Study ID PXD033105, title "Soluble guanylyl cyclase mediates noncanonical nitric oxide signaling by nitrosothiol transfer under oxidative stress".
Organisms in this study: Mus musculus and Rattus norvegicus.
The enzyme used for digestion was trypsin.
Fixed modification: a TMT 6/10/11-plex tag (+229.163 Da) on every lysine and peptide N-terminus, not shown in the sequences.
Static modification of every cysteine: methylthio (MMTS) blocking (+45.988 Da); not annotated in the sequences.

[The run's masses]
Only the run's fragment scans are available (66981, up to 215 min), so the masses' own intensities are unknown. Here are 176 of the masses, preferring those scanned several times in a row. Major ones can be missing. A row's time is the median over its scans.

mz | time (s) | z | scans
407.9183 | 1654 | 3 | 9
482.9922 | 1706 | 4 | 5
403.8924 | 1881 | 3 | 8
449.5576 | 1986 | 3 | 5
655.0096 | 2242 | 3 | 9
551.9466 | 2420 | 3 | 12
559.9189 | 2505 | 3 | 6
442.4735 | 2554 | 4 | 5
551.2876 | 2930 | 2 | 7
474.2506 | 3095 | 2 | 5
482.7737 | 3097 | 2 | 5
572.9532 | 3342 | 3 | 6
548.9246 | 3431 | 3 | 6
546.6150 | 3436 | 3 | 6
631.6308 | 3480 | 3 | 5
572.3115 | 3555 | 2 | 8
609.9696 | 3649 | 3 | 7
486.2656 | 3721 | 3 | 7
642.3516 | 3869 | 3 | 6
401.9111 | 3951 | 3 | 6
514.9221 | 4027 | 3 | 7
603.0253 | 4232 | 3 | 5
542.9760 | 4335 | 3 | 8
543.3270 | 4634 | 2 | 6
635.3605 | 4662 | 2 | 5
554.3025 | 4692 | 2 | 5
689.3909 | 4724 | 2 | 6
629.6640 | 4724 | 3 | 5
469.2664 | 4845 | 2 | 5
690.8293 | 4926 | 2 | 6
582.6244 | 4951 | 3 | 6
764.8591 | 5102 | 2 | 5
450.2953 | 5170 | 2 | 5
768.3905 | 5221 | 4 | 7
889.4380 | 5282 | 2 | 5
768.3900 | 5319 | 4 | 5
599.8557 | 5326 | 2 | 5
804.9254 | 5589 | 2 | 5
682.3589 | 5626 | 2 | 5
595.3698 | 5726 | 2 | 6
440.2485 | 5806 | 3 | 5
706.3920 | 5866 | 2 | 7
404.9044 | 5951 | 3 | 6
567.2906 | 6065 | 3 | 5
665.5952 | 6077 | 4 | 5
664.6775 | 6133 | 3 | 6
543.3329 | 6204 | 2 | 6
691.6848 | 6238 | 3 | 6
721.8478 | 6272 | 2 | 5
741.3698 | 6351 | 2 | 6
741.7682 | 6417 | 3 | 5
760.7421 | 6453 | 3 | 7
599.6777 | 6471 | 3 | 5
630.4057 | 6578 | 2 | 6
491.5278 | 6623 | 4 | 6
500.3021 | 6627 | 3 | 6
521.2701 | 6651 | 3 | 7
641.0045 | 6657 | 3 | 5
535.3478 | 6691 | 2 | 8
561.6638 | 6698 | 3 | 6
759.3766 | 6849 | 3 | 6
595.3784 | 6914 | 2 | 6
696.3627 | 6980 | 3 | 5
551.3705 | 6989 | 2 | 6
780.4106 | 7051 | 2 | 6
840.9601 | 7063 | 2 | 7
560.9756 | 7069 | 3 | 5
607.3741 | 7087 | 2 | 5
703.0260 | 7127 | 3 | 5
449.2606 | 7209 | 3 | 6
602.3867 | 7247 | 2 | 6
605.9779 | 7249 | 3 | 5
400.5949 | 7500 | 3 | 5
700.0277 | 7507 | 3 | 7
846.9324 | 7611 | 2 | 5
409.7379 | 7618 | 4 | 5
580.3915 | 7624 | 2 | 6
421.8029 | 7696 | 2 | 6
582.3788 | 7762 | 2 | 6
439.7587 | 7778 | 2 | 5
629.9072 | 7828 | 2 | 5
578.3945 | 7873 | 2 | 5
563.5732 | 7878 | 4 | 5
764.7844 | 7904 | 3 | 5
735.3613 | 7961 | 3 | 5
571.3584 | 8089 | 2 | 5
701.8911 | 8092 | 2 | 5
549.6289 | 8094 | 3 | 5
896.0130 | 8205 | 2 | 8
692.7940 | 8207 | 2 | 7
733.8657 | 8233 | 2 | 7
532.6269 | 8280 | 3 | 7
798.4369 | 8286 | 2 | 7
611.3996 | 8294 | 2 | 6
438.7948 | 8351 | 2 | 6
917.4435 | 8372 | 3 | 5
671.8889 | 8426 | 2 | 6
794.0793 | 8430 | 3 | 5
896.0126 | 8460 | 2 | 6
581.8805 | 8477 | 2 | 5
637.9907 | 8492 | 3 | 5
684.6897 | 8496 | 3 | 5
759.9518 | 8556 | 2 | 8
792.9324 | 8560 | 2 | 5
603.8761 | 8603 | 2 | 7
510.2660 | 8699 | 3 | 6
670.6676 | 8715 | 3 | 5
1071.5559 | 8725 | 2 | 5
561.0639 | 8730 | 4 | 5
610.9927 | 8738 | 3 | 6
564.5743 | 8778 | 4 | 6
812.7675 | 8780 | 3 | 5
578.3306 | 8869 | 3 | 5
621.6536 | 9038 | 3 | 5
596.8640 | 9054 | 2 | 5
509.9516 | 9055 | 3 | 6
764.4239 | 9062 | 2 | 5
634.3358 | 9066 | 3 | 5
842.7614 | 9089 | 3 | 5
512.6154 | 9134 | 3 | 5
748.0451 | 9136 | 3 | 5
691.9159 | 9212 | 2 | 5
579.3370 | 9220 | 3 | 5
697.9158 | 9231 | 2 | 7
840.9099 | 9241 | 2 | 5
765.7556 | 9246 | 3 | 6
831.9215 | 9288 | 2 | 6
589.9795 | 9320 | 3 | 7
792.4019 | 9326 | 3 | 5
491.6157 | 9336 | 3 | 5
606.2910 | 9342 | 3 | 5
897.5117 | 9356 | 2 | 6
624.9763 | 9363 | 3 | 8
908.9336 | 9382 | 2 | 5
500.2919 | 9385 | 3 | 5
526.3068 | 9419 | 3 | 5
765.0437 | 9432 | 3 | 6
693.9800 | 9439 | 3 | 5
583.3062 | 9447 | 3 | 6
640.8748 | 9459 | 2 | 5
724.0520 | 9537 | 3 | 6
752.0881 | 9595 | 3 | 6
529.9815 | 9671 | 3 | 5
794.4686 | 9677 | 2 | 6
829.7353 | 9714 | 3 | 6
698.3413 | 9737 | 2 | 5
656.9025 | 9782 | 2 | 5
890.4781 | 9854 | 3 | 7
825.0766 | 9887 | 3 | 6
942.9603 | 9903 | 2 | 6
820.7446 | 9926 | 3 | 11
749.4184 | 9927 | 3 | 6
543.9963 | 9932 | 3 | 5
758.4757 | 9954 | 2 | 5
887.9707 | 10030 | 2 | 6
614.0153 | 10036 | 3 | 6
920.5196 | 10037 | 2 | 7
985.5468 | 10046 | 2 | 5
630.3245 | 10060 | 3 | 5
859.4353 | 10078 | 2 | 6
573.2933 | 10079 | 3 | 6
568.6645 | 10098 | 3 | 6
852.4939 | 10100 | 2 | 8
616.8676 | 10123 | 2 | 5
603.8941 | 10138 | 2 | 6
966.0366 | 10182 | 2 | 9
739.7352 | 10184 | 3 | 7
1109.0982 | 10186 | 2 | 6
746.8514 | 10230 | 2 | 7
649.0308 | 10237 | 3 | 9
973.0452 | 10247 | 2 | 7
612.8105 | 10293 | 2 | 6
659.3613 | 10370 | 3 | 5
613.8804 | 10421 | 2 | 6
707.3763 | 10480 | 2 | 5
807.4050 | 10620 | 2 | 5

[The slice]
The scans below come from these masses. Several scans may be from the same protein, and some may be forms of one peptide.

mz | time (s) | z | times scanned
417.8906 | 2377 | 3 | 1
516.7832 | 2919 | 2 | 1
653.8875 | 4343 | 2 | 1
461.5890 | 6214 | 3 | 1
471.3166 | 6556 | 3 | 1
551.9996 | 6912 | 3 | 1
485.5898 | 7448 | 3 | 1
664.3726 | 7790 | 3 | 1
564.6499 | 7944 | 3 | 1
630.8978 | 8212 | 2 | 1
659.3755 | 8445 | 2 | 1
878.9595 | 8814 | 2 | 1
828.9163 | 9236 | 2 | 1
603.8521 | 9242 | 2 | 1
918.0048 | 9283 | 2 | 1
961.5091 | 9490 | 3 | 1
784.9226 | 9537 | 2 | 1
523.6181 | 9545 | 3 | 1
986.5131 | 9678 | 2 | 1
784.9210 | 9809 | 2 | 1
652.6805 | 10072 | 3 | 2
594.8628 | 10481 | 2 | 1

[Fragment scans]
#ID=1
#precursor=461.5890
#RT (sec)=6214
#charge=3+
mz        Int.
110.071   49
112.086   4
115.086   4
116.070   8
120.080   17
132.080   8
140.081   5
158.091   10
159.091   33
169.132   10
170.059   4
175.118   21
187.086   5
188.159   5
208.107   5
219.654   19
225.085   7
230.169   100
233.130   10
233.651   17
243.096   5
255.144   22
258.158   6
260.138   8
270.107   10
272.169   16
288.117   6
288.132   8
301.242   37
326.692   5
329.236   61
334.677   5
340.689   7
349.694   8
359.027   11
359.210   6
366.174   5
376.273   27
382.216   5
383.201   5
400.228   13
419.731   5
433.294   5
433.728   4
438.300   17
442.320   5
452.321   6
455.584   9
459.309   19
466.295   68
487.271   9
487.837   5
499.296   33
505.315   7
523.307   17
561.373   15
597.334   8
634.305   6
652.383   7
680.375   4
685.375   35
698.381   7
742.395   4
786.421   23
Proposed peptides:
  VHMTWVQPR (prob. 0.99)
Explained peaks: imm. H = 110.07, imm. R-NH3 = 112.09, y1-NH3 = 158.09, imm. W = 159.09, y1 = 175.12, intact tag = 230.17, b2++ = 233.65, y2-NH3 = 255.14, TW-CO internal = 260.14, y2 = 272.17, TW internal = 288.13, a1 = 301.24, b1 = 329.24, y5-NH3++ = 334.68, b4-H2O++ = 340.69, b4++ = 349.69, y3-H2O = 382.22, y3-NH3 = 383.20, y3 = 400.23, b5-H2O++ = 433.73, a2 = 438.30, precursor-H2O+++ = 455.58, b2 = 466.30, y4 = 499.30, b3 = 597.33, b4-H2O = 680.38, y5 = 685.38, b4 = 698.38, y6 = 786.42

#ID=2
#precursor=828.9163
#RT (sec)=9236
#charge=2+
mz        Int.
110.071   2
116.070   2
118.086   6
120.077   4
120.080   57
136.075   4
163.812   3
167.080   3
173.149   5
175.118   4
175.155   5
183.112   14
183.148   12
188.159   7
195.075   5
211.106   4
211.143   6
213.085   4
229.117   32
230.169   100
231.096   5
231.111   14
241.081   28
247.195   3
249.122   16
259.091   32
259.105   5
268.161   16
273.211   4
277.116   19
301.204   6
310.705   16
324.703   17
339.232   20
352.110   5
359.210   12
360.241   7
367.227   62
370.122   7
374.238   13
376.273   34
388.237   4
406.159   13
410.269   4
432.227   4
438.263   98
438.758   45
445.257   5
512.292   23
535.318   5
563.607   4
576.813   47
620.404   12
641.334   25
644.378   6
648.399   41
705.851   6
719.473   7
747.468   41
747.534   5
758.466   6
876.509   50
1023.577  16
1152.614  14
Proposed peptides:
  HAPLVEFEEEEV (prob. 0.99)
Explained peaks: imm. H = 110.07, y1 = 118.09, imm. F = 120.08, PL-CO internal = 183.15, PL internal = 211.14, y2-H2O = 229.12, intact tag = 230.17, EE-CO internal = 231.10, EE-H2O internal = 241.08, EF-CO internal = 249.12, EE internal = 259.09, EF-H2O internal = 259.11, EF internal = 277.12, a1 = 339.23, b1 = 367.23, EFE internal = 406.16, a2 = 410.27, b2 = 438.26, b6++ = 438.76, b7++ = 512.29, b3 = 535.32, b8++ = 576.81, a4 = 620.40, b9++ = 641.33, b4 = 648.40, b10++ = 705.85, a5 = 719.47, b5 = 747.47, b6 = 876.51, b7 = 1023.58, b8 = 1152.61

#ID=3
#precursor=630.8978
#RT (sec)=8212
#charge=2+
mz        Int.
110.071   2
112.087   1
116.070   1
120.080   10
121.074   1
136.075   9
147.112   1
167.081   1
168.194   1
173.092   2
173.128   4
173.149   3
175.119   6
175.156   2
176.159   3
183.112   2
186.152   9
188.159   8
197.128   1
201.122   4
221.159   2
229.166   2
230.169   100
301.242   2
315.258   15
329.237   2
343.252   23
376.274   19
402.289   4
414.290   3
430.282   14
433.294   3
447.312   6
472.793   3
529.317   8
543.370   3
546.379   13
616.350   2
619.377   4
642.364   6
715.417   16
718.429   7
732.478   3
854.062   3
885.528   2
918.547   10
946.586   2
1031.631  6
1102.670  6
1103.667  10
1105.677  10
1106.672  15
Proposed peptides:
  LADSVLGK (prob. 0.40)
  LADSLVGK (prob. 0.35)
  other (prob. 0.25)
Explained peaks (first sequence): intact tag = 230.17, a1 = 315.26, b1 = 343.25, y1 = 376.27, b2 = 414.29, y2 = 433.29, b3 = 529.32, y3 = 546.38, b4 = 616.35, b5 = 715.42, y5 = 732.48, b7 = 885.53, y7 = 918.55

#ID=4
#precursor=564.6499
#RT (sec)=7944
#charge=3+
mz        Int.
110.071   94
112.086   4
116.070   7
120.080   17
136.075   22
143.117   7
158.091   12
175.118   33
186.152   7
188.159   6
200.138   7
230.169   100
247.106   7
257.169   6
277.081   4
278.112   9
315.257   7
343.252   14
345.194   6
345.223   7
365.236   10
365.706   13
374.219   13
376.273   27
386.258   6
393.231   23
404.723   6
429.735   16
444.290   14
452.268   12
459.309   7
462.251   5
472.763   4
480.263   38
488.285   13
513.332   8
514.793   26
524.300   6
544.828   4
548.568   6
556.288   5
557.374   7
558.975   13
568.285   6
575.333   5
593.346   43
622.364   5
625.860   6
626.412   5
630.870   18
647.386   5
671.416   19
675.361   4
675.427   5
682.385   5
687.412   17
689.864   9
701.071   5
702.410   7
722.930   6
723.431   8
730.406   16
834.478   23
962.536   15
Proposed peptides:
  YSLHQYNIVGLR (prob. 0.99)
Explained peaks: imm. H = 110.07, imm. R-NH3 = 112.09, imm. Y = 136.08, y1-NH3 = 158.09, y1 = 175.12, intact tag = 230.17, YN internal = 278.11, y3 = 345.22, a1 = 365.24, b4++ = 365.71, b1 = 393.23, b5++ = 429.74, y4 = 444.29, a2 = 452.27, b2-H2O = 462.25, b2 = 480.26, y5 = 557.37, precursor-NH3+++ = 558.98, b7++ = 568.29, b3-H2O = 575.33, b3 = 593.35, y6 = 671.42, a4 = 702.41, b4 = 730.41, y7 = 834.48, y8 = 962.54

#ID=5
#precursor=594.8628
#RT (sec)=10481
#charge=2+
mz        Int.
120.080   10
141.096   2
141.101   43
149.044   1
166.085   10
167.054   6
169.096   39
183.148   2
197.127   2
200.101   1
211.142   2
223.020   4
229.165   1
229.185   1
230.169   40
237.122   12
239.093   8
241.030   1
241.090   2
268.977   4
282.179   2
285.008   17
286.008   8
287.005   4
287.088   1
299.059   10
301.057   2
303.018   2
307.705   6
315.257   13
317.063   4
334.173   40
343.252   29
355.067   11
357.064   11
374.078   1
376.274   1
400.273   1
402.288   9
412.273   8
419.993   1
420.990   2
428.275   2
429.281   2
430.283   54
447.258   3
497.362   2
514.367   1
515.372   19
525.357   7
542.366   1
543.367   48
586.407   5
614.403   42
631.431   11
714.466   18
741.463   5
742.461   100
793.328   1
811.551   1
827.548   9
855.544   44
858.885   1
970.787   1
Proposed peptides:
  LSLAQLPAF (prob. 0.99)
Explained peaks: imm. F = 120.08, PA-CO internal = 141.10, y1 = 166.09, PA internal = 169.10, LP-CO internal = 183.15, AQ internal = 200.10, LP internal = 211.14, intact tag = 230.17, y2 = 237.12, LPA internal = 282.18, a1 = 315.26, y3 = 334.17, b1 = 343.25, a2 = 402.29, b2-H2O = 412.27, b2 = 430.28, y4 = 447.26, a3 = 515.37, b3-H2O = 525.36, b3 = 543.37, a4 = 586.41, b4 = 614.40, a5 = 714.47, b5 = 742.46, a6 = 827.55, b6 = 855.54

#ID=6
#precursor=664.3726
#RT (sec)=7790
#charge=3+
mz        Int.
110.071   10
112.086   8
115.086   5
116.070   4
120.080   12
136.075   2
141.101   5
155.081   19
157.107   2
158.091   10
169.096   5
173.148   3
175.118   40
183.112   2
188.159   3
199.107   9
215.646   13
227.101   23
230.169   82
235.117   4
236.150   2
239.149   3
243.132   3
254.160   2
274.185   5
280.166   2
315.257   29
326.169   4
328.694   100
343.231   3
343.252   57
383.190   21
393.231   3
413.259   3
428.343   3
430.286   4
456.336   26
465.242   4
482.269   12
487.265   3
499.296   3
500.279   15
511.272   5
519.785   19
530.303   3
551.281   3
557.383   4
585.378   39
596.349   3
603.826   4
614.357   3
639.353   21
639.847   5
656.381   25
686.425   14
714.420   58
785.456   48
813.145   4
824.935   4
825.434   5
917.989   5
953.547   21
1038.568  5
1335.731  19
Proposed peptides:
  IIEEAPAPGIDPEVRR (prob. 0.99)
Explained peaks: imm. R-NH3 = 112.09, AP-CO internal = 141.10, PG internal = 155.08, y1-H2O = 157.11, y1-NH3 = 158.09, AP internal = 169.10, y1 = 175.12, PE-CO internal = 199.11, y3++ = 215.65, PE internal = 227.10, intact tag = 230.17, IE internal = 243.13, y4++ = 280.17, a1 = 315.26, IDP internal = 326.17, y5++ = 328.69, b1 = 343.25, PGID internal = 383.19, y3-NH3 = 413.26, a2 = 428.34, y3 = 430.29, b2 = 456.34, PEVR internal = 482.27, y9-NH3++ = 511.27, y9++ = 519.79, PAPGID internal = 551.28, a3 = 557.38, b3 = 585.38, y11++ = 603.83, y12++ = 639.35, y5 = 656.38, a4 = 686.43, b4 = 714.42, b5 = 785.46, y15++ = 824.94, y15++ isotope = 825.43, b7 = 953.55, y9 = 1038.57, b11 = 1335.73

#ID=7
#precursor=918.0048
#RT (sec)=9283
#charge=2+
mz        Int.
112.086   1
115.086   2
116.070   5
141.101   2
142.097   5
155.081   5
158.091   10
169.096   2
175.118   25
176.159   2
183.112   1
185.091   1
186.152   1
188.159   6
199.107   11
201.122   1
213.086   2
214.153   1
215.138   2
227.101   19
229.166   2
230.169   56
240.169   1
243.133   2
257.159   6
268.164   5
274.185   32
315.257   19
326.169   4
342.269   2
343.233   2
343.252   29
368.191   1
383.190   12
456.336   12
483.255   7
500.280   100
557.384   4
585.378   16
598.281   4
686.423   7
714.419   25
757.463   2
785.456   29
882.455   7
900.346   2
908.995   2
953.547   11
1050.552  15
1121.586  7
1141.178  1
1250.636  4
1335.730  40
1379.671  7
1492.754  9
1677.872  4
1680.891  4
Compared with scan 6, this peptide measures about 156.10 Da lighter. Recurring here: scan 6's b1, b2, b3, b4, b5, b7, b11 and y1. Moved by the same mass: that scan's y3 to 274.19 (y2 here), y5 to 500.28 (y4 here), y9 to 882.46 (y8 here).
Proposed peptides:
  IIEEAPAPGIDPEVR (prob. 0.99)
Explained peaks: imm. R-NH3 = 112.09, AP-CO internal = 141.10, PG internal = 155.08, y1-NH3 = 158.09, AP internal = 169.10, y1 = 175.12, DP-CO internal = 185.09, PE-CO internal = 199.11, DP internal = 213.09, IE-CO internal = 215.14, PE internal = 227.10, intact tag = 230.17, IE internal = 243.13, y2-NH3 = 257.16, PGI internal = 268.16, y2 = 274.19, a1 = 315.26, IDP internal = 326.17, b1 = 343.25, PGID internal = 383.19, b2 = 456.34, y4-NH3 = 483.26, y4 = 500.28, a3 = 557.38, b3 = 585.38, y5-NH3 = 598.28, a4 = 686.42, b4 = 714.42, a5 = 757.46, b5 = 785.46, y8 = 882.46, precursor-H2O++ = 909.00, b7 = 953.55, y10 = 1050.55, y11 = 1121.59, y12 = 1250.64, b11 = 1335.73, y13 = 1379.67, y14 = 1492.75

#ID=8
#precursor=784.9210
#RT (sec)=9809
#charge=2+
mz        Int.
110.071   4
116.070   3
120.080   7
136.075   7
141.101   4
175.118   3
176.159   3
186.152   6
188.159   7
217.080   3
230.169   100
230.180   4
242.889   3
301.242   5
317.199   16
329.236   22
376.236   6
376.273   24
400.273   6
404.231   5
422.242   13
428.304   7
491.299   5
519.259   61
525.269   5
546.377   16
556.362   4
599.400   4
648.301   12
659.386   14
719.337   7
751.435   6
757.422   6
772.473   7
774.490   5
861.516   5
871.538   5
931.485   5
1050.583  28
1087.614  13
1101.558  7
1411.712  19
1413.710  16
Proposed peptides:
  SSDEAVILCK (prob. 0.99)
Explained peaks: intact tag = 230.17, b1 = 317.20, a2 = 376.24, y1 = 376.27, b2 = 404.23, b3 = 519.26, y2 = 525.27, b4 = 648.30, b5 = 719.34, y4 = 751.44, b7 = 931.49, y7 = 1050.58

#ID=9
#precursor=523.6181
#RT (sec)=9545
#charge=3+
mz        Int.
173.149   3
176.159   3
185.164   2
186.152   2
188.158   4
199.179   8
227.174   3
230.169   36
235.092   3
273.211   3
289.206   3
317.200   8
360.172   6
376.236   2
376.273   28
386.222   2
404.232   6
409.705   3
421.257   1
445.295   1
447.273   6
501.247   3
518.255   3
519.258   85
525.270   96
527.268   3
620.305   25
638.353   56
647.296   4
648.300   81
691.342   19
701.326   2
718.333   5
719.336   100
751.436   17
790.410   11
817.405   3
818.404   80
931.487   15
Same neutral mass as scan 8, in a different charge state, but 4 min earlier. Shared peaks include scan 8's b2, b3, b4, b5, b7, y1, y2 and y4.
Proposed peptides:
  SSDEAVILCK (prob. 0.99)
Explained peaks: IL-CO internal = 199.18, IL internal = 227.17, intact tag = 230.17, a1 = 289.21, b1 = 317.20, a2 = 376.24, y1 = 376.27, b2-H2O = 386.22, b2 = 404.23, b3-H2O = 501.25, b3 = 519.26, y2 = 525.27, a4 = 620.31, y3 = 638.35, b4 = 648.30, a5 = 691.34, b5-H2O = 701.33, b5 = 719.34, y4 = 751.44, a6 = 790.41, b6 = 818.40, b7 = 931.49

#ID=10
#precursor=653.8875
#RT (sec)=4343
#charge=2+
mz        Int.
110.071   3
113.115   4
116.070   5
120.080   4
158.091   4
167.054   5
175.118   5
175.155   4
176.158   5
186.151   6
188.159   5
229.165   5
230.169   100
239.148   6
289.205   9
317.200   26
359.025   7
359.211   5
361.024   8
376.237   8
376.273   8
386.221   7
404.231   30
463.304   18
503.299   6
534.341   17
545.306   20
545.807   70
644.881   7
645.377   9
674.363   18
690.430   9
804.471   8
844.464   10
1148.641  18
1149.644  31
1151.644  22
Proposed peptides:
  SSVNGVASK (prob. 0.99)
Explained peaks: intact tag = 230.17, a1 = 289.21, b1 = 317.20, a2 = 376.24, y1 = 376.27, b2-H2O = 386.22, b2 = 404.23, y2 = 463.30, b3 = 503.30, y3 = 534.34, precursor-H2O++ = 644.88, precursor-NH3++ = 645.38, b5 = 674.36, y5 = 690.43, y6 = 804.47, b7 = 844.46

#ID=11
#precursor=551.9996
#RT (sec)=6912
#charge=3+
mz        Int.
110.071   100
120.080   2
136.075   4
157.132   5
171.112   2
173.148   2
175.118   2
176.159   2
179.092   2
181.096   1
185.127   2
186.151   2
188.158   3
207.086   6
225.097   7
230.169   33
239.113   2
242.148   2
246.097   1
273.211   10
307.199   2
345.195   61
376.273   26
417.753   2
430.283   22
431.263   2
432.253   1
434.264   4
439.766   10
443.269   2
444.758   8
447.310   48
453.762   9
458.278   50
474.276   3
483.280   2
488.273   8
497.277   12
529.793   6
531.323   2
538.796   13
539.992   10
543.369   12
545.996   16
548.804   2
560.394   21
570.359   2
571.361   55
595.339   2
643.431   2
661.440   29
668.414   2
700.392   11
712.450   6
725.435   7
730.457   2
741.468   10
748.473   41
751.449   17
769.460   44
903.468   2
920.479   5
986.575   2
Proposed peptides:
  DLLPTHSTIAK (prob. 0.99)
Explained peaks: imm. H = 110.07, IA-CO internal = 157.13, IA internal = 185.13, HS-H2O internal = 207.09, HS internal = 225.10, intact tag = 230.17, TH internal = 239.11, b1 = 345.20, y1 = 376.27, a2 = 430.28, y6-H2O++ = 434.26, y6++ = 443.27, b6-H2O++ = 444.76, y2 = 447.31, b6++ = 453.76, b2 = 458.28, b7-H2O++ = 488.27, b7++ = 497.28, b8-H2O++ = 538.80, a3 = 543.37, precursor-H2O+++ = 546.00, y3 = 560.39, b3 = 571.36, b9-H2O++ = 595.34, y4-H2O = 643.43, y4 = 661.44, b4 = 668.41, y5-H2O = 730.46, a5 = 741.47, y5 = 748.47, b5-H2O = 751.45, b5 = 769.46, y7 = 986.58

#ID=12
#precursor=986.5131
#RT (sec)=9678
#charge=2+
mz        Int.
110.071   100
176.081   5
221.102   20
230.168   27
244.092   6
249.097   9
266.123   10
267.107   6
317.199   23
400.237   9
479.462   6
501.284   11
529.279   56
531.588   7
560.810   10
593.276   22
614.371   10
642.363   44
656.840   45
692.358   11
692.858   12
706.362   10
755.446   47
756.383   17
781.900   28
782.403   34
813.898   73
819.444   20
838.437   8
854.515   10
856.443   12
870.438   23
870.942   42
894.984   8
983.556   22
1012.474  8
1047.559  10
Proposed peptides:
  SM(+15.99)ELLVEHQAQDILT (prob. 0.99)
Explained peaks: imm. H = 110.07, intact tag = 230.17, QD internal = 244.09, EH-H2O internal = 249.10, HQ internal = 266.12, EH internal = 267.11, b1 = 317.20, b2-CH4SO = 400.24, b3-CH4SO = 529.28, b3 = 593.28, b4-CH4SO = 642.36, b9++ = 656.84, b10++ = 692.36, b10++ isotope = 692.86, b4 = 706.36, b5-CH4SO = 755.45, b11++ = 756.38, b12++ = 813.90, b5 = 819.44, b6-CH4SO = 854.52, b13++ = 870.44, b13++ isotope = 870.94, b7-CH4SO = 983.56, b7 = 1047.56

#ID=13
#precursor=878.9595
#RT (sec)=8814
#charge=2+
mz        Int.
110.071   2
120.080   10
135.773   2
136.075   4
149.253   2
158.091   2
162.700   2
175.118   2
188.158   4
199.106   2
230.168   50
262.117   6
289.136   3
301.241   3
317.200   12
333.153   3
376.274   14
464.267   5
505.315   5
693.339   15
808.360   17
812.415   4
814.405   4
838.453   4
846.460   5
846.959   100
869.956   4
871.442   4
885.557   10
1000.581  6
Proposed peptides:
  SFNDDAM(+15.99)LIEK (prob. 0.99)
Explained peaks: imm. F = 120.08, intact tag = 230.17, b1 = 317.20, y1 = 376.27, b2 = 464.27, y2 = 505.32, b4 = 693.34, b5 = 808.36, precursor-CH4SO++ = 846.96, precursor-H2O++ = 869.96, y6-CH4SO = 885.56, y7-CH4SO = 1000.58

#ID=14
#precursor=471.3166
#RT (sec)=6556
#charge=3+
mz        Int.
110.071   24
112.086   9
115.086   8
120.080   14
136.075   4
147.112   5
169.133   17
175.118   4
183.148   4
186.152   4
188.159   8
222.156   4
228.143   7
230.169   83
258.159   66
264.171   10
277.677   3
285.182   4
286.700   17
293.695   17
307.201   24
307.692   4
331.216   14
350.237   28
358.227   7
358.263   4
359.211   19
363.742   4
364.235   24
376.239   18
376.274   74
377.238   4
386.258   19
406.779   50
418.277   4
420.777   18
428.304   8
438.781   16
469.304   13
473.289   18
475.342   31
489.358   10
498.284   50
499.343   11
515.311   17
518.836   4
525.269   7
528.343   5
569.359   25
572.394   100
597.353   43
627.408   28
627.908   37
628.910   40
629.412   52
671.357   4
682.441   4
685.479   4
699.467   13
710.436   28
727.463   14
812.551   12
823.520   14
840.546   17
Proposed peptides:
  ERVLIPVK (prob. 0.99)
Explained peaks: imm. R-NH3 = 112.09, intact tag = 230.17, b2++ = 258.16, y3++ = 286.70, b3++ = 307.69, a1 = 331.22, y1-H2O = 358.26, b1 = 359.21, b4++ = 364.24, y1 = 376.27, b5++ = 420.78, b6++ = 469.30, y2 = 475.34, b2-NH3 = 498.28, b2 = 515.31, b7++ = 518.84, y3 = 572.39, b3-NH3 = 597.35, y4 = 685.48, a4 = 699.47, b4-NH3 = 710.44, b4 = 727.46, a5 = 812.55, b5-NH3 = 823.52, b5 = 840.55

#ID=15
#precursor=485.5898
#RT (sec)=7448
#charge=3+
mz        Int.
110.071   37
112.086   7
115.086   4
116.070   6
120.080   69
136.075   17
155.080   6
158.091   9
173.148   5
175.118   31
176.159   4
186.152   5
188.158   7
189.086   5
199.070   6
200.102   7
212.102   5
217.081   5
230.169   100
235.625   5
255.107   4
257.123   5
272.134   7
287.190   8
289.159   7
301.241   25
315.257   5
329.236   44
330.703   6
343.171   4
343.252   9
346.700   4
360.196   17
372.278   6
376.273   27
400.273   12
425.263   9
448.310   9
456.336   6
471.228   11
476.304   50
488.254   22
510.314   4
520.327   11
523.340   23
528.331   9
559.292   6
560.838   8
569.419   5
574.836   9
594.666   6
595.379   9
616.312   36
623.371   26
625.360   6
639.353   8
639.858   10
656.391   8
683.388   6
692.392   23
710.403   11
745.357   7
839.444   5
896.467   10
Proposed peptides:
  VFFSEGAQANR (prob. 0.99)
Explained peaks: imm. R-NH3 = 112.09, imm. F = 120.08, y1-NH3 = 158.09, y1 = 175.12, SE-CO internal = 189.09, SE-H2O internal = 199.07, AQ internal = 200.10, SE internal = 217.08, intact tag = 230.17, GAQ internal = 257.12, y2-NH3 = 272.13, y2 = 289.16, a1 = 301.24, b1 = 329.24, y3-NH3 = 343.17, y3 = 360.20, a2 = 448.31, y4-NH3 = 471.23, b2 = 476.30, y4 = 488.25, y5 = 559.29, a3 = 595.38, y6 = 616.31, b3 = 623.37, b4-H2O = 692.39, b4 = 710.40, y7 = 745.36, b5 = 839.44, b6 = 896.47

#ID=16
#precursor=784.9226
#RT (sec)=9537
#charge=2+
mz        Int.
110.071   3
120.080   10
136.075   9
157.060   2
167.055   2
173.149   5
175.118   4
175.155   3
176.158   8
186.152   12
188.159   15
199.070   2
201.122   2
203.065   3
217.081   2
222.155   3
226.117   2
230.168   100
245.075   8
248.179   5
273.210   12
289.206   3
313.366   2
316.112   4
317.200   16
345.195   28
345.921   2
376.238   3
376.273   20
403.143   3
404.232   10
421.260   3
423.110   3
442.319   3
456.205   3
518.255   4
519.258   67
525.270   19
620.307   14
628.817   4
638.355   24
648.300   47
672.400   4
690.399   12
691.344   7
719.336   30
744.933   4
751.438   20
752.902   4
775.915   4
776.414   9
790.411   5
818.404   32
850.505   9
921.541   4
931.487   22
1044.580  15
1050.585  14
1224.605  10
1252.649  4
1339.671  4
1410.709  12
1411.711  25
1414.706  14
Same neutral mass as scan 9, in a different charge state and at about the same time. The peaks in common include scan 9's b4, b5, b6, b7, y1, y2, y3 and y4.
Proposed peptides:
  SSDEAVILCK (prob. 0.99)
Explained peaks: SD internal = 203.07, DE-CO internal = 217.08, intact tag = 230.17, DE internal = 245.08, a1 = 289.21, DEA internal = 316.11, b1 = 317.20, a2 = 376.24, y1 = 376.27, SDEA internal = 403.14, b2 = 404.23, b3 = 519.26, y2 = 525.27, a4 = 620.31, y3 = 638.36, b4 = 648.30, a5 = 691.34, b5 = 719.34, y4 = 751.44, precursor-H2O++ = 775.92, precursor-NH3++ = 776.41, a6 = 790.41, b6 = 818.40, y5 = 850.51, y6 = 921.54, b7 = 931.49, b8 = 1044.58, y7 = 1050.59, y9 = 1252.65

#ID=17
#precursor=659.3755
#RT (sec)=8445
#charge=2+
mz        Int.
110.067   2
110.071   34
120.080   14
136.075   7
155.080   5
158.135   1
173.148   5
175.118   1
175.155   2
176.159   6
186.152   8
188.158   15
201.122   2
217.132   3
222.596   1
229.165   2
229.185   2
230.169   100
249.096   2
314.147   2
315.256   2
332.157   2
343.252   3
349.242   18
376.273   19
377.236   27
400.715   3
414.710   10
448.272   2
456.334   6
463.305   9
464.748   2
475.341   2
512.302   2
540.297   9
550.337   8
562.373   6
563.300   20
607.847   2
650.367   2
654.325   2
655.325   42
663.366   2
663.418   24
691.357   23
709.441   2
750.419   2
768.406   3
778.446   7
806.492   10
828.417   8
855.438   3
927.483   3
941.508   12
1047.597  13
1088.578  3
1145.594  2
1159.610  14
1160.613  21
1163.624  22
Proposed peptides:
  FYDLSSK (prob. 0.99)
Explained peaks: imm. F = 120.08, imm. Y = 136.08, intact tag = 230.17, a1 = 349.24, y1 = 376.27, b1 = 377.24, y2 = 463.31, a2 = 512.30, b2 = 540.30, y3 = 550.34, precursor-H2O++ = 650.37, b3 = 655.33, y4 = 663.42, b4 = 768.41, y5 = 778.45, b5 = 855.44, y6 = 941.51

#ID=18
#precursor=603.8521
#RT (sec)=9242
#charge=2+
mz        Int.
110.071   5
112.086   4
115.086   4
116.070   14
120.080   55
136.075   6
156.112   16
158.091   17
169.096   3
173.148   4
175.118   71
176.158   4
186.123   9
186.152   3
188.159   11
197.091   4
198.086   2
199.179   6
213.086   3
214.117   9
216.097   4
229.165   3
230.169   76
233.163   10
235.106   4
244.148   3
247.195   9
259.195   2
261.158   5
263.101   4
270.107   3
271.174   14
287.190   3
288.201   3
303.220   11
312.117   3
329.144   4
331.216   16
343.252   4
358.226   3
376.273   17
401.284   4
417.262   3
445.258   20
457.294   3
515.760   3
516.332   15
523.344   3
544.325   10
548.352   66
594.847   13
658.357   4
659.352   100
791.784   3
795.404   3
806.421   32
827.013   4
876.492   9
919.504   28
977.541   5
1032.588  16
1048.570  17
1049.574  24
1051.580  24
Proposed peptides:
  TNVDFLLR (prob. 0.99)
Explained peaks: imm. R-NH3 = 112.09, imm. F = 120.08, y1-NH3 = 158.09, y1 = 175.12, NV-CO internal = 186.12, NV internal = 214.12, intact tag = 230.17, FL-CO internal = 233.16, DF-CO internal = 235.11, FL internal = 261.16, DF internal = 263.10, y2-NH3 = 271.17, y2 = 288.20, a1 = 303.22, NVD internal = 329.14, b1 = 331.22, y3 = 401.28, a2 = 417.26, b2 = 445.26, a3 = 516.33, b3 = 544.33, y4 = 548.35, precursor-H2O++ = 594.85, b4 = 659.35, b5 = 806.42, y7 = 876.49, b6 = 919.50, b7 = 1032.59

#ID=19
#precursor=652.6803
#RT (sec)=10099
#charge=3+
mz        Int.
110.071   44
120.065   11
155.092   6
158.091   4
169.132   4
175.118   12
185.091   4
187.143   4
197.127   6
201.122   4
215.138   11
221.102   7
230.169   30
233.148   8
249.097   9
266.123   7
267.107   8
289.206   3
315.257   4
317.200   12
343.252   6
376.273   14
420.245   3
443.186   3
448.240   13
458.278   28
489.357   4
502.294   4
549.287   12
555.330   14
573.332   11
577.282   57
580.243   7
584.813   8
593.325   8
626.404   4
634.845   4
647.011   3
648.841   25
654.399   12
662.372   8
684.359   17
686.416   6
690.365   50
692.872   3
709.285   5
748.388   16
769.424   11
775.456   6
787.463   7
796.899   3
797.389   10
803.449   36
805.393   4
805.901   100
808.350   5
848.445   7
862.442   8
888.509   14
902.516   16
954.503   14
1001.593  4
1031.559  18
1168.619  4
Against scan 12, this peptide measures about 15.99 Da lighter. Recurring here: that scan's b1. Shifted by that mass, divided by the ion's charge: that scan's b3 to 577.28, b4 to 690.37, b5 to 803.45, b7 to 1031.56, b9++ to 648.84.
Proposed peptides:
  SMELLVEHQAQDILT (prob. 0.99)
Explained peaks: imm. H = 110.07, y1 = 120.07, y2-H2O = 215.14, intact tag = 230.17, y2 = 233.15, EH-H2O internal = 249.10, HQ internal = 266.12, EH internal = 267.11, a1 = 289.21, b1 = 317.20, a2 = 420.25, QAQD internal = 443.19, b2 = 448.24, a3 = 549.29, b3 = 577.28, b8++ = 584.81, b9++ = 648.84, a4 = 662.37, b10++ = 684.36, b4 = 690.37, b11++ = 748.39, a5 = 775.46, b12-H2O++ = 796.90, b12-NH3++ = 797.39, b5 = 803.45, b12++ = 805.90, b13++ = 862.44, b6 = 902.52, b7 = 1031.56, b8 = 1168.62

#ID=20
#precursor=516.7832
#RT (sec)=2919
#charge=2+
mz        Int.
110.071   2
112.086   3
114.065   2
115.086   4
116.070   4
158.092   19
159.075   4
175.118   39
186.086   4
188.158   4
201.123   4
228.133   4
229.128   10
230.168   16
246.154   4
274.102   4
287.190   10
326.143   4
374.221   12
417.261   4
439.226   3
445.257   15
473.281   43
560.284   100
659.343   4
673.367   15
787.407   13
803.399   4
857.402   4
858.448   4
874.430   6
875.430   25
Proposed peptides:
  GSADLNAR (prob. 0.99)
Explained peaks: imm. R-NH3 = 112.09, y1-NH3 = 158.09, SA internal = 159.08, y1 = 175.12, NA internal = 186.09, LN internal = 228.13, y2-NH3 = 229.13, intact tag = 230.17, y2 = 246.15, SAD internal = 274.10, b1 = 287.19, b2 = 374.22, a3 = 417.26, b3 = 445.26, y4 = 473.28, b4 = 560.28, y6 = 659.34, b5 = 673.37, b6 = 787.41, b7 = 858.45

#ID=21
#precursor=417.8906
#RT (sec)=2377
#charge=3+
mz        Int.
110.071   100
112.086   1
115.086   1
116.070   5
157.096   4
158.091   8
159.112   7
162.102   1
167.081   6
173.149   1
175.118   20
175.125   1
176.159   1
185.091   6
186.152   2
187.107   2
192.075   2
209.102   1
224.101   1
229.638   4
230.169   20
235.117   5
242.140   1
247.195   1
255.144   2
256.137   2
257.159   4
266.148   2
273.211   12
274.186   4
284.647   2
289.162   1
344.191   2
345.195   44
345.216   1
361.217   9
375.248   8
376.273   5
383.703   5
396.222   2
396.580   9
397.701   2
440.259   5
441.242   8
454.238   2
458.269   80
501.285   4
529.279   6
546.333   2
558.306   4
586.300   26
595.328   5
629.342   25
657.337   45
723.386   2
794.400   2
Proposed peptides:
  DPSGAHPSVR (prob. 0.99)
Explained peaks: imm. H = 110.07, imm. R-NH3 = 112.09, PS-CO internal = 157.10, y1-NH3 = 158.09, SV-CO internal = 159.11, PS-H2O internal = 167.08, y1 = 175.12, PS internal = 185.09, SV internal = 187.11, AH internal = 209.10, y4++ = 229.64, intact tag = 230.17, HP internal = 235.12, y2-NH3 = 257.16, y2 = 274.19, y5-H2O++ = 289.16, y3-NH3 = 344.19, b1 = 345.20, y3 = 361.22, b6++ = 397.70, y4-H2O = 440.26, y4-NH3 = 441.24, y9++ = 454.24, y4 = 458.27, a3 = 501.29, b3 = 529.28, a4 = 558.31, b4 = 586.30, y5 = 595.33, a5 = 629.34, b5 = 657.34, y7 = 723.39, b6 = 794.40

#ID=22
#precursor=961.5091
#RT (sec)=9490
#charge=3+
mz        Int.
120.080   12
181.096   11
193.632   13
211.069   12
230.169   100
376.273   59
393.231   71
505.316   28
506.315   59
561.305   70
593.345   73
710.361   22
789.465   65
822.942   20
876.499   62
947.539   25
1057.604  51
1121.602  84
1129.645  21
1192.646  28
Proposed peptides:
  YLSPVSAEGTQGGTIAPM(+15.99)TGTIEK (prob. 0.90)
Explained peaks: intact tag = 230.17, y1 = 376.27, b1 = 393.23, y2 = 505.32, b2 = 506.32, y8++ = 561.31, b3 = 593.35, b5 = 789.47, b6 = 876.50, b7 = 947.54, y8-CH4SO = 1057.60, y8 = 1121.60, y9 = 1192.65

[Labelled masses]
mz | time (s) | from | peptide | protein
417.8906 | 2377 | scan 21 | DPSGAHPSVR | Khdrbs1
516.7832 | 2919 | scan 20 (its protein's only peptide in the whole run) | GSADLNAR | Mib1 (rests on one peptide)
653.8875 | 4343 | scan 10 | SSVNGVASK | Mccc1
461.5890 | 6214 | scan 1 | VHMTWVQPR | Psmd13
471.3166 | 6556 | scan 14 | ERVLIPVK | Khdrbs1 (or a close relative)
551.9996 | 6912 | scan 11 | DLLPTHSTIAK | Mccc1
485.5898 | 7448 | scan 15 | VFFSEGAQANR | Mccc1
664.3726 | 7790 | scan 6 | IIEEAPAPGIDPEVRR | Mccc1
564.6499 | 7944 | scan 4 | YSLHQYNIVGLR | Mccc1
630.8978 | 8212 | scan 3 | LADSVLGK (only a guess) | -
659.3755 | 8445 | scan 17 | FYDLSSK | Psmd13
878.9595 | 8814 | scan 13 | SFNDDAM(+15.99)LIEK | Mccc1
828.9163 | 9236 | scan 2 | HAPLVEFEEEEV | Mccc1
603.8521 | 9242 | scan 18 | TNVDFLLR | Mccc1
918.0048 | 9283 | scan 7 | IIEEAPAPGIDPEVR | Mccc1
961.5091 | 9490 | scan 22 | YLSPVSAEGTQGGTIAPM(+15.99)TGTIEK | Mccc1
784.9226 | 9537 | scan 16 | SSDEAVILCK | Psmd13
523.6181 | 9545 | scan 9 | SSDEAVILCK | Psmd13
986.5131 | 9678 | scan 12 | SM(+15.99)ELLVEHQAQDILT | Psmd13
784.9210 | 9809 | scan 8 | SSDEAVILCK | Psmd13
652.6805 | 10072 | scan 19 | SMELLVEHQAQDILT | Psmd13
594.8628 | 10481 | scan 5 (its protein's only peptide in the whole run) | LSLAQLPAF | Leng8 (rests on one peptide)

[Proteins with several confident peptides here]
- Scans 1, 8, 9, 12, 16, 17 and 19: 4 peptides of 26S proteasome non-ATPase regulatory subunit 13 (Psmd13, B0BN93, Rattus norvegicus). These scans cover residues 106-115, 155-161, 331-339 and 362-376 of its 376 residues.
- Scans 2, 4, 6, 7, 10, 11, 13, 15, 18 and 22: 10 peptides of Methylcrotonoyl-CoA carboxylase subunit alpha, mitochondrial (Mccc1, Q5I0C3, Rattus norvegicus). These scans cover residues 234-244, 281-296, 449-468, 491-501, 596-604, 632-655 and 693-715 of its 715 residues.
- Scans 14 and 21: 2 peptides of KH domain-containing, RNA-binding, signal transduction-associated protein 1 (Khdrbs1, Q91V33, Rattus norvegicus). These scans cover residues 22-31 and 158-165 of its 443 residues. 1 of the peptides could also come from a close relative.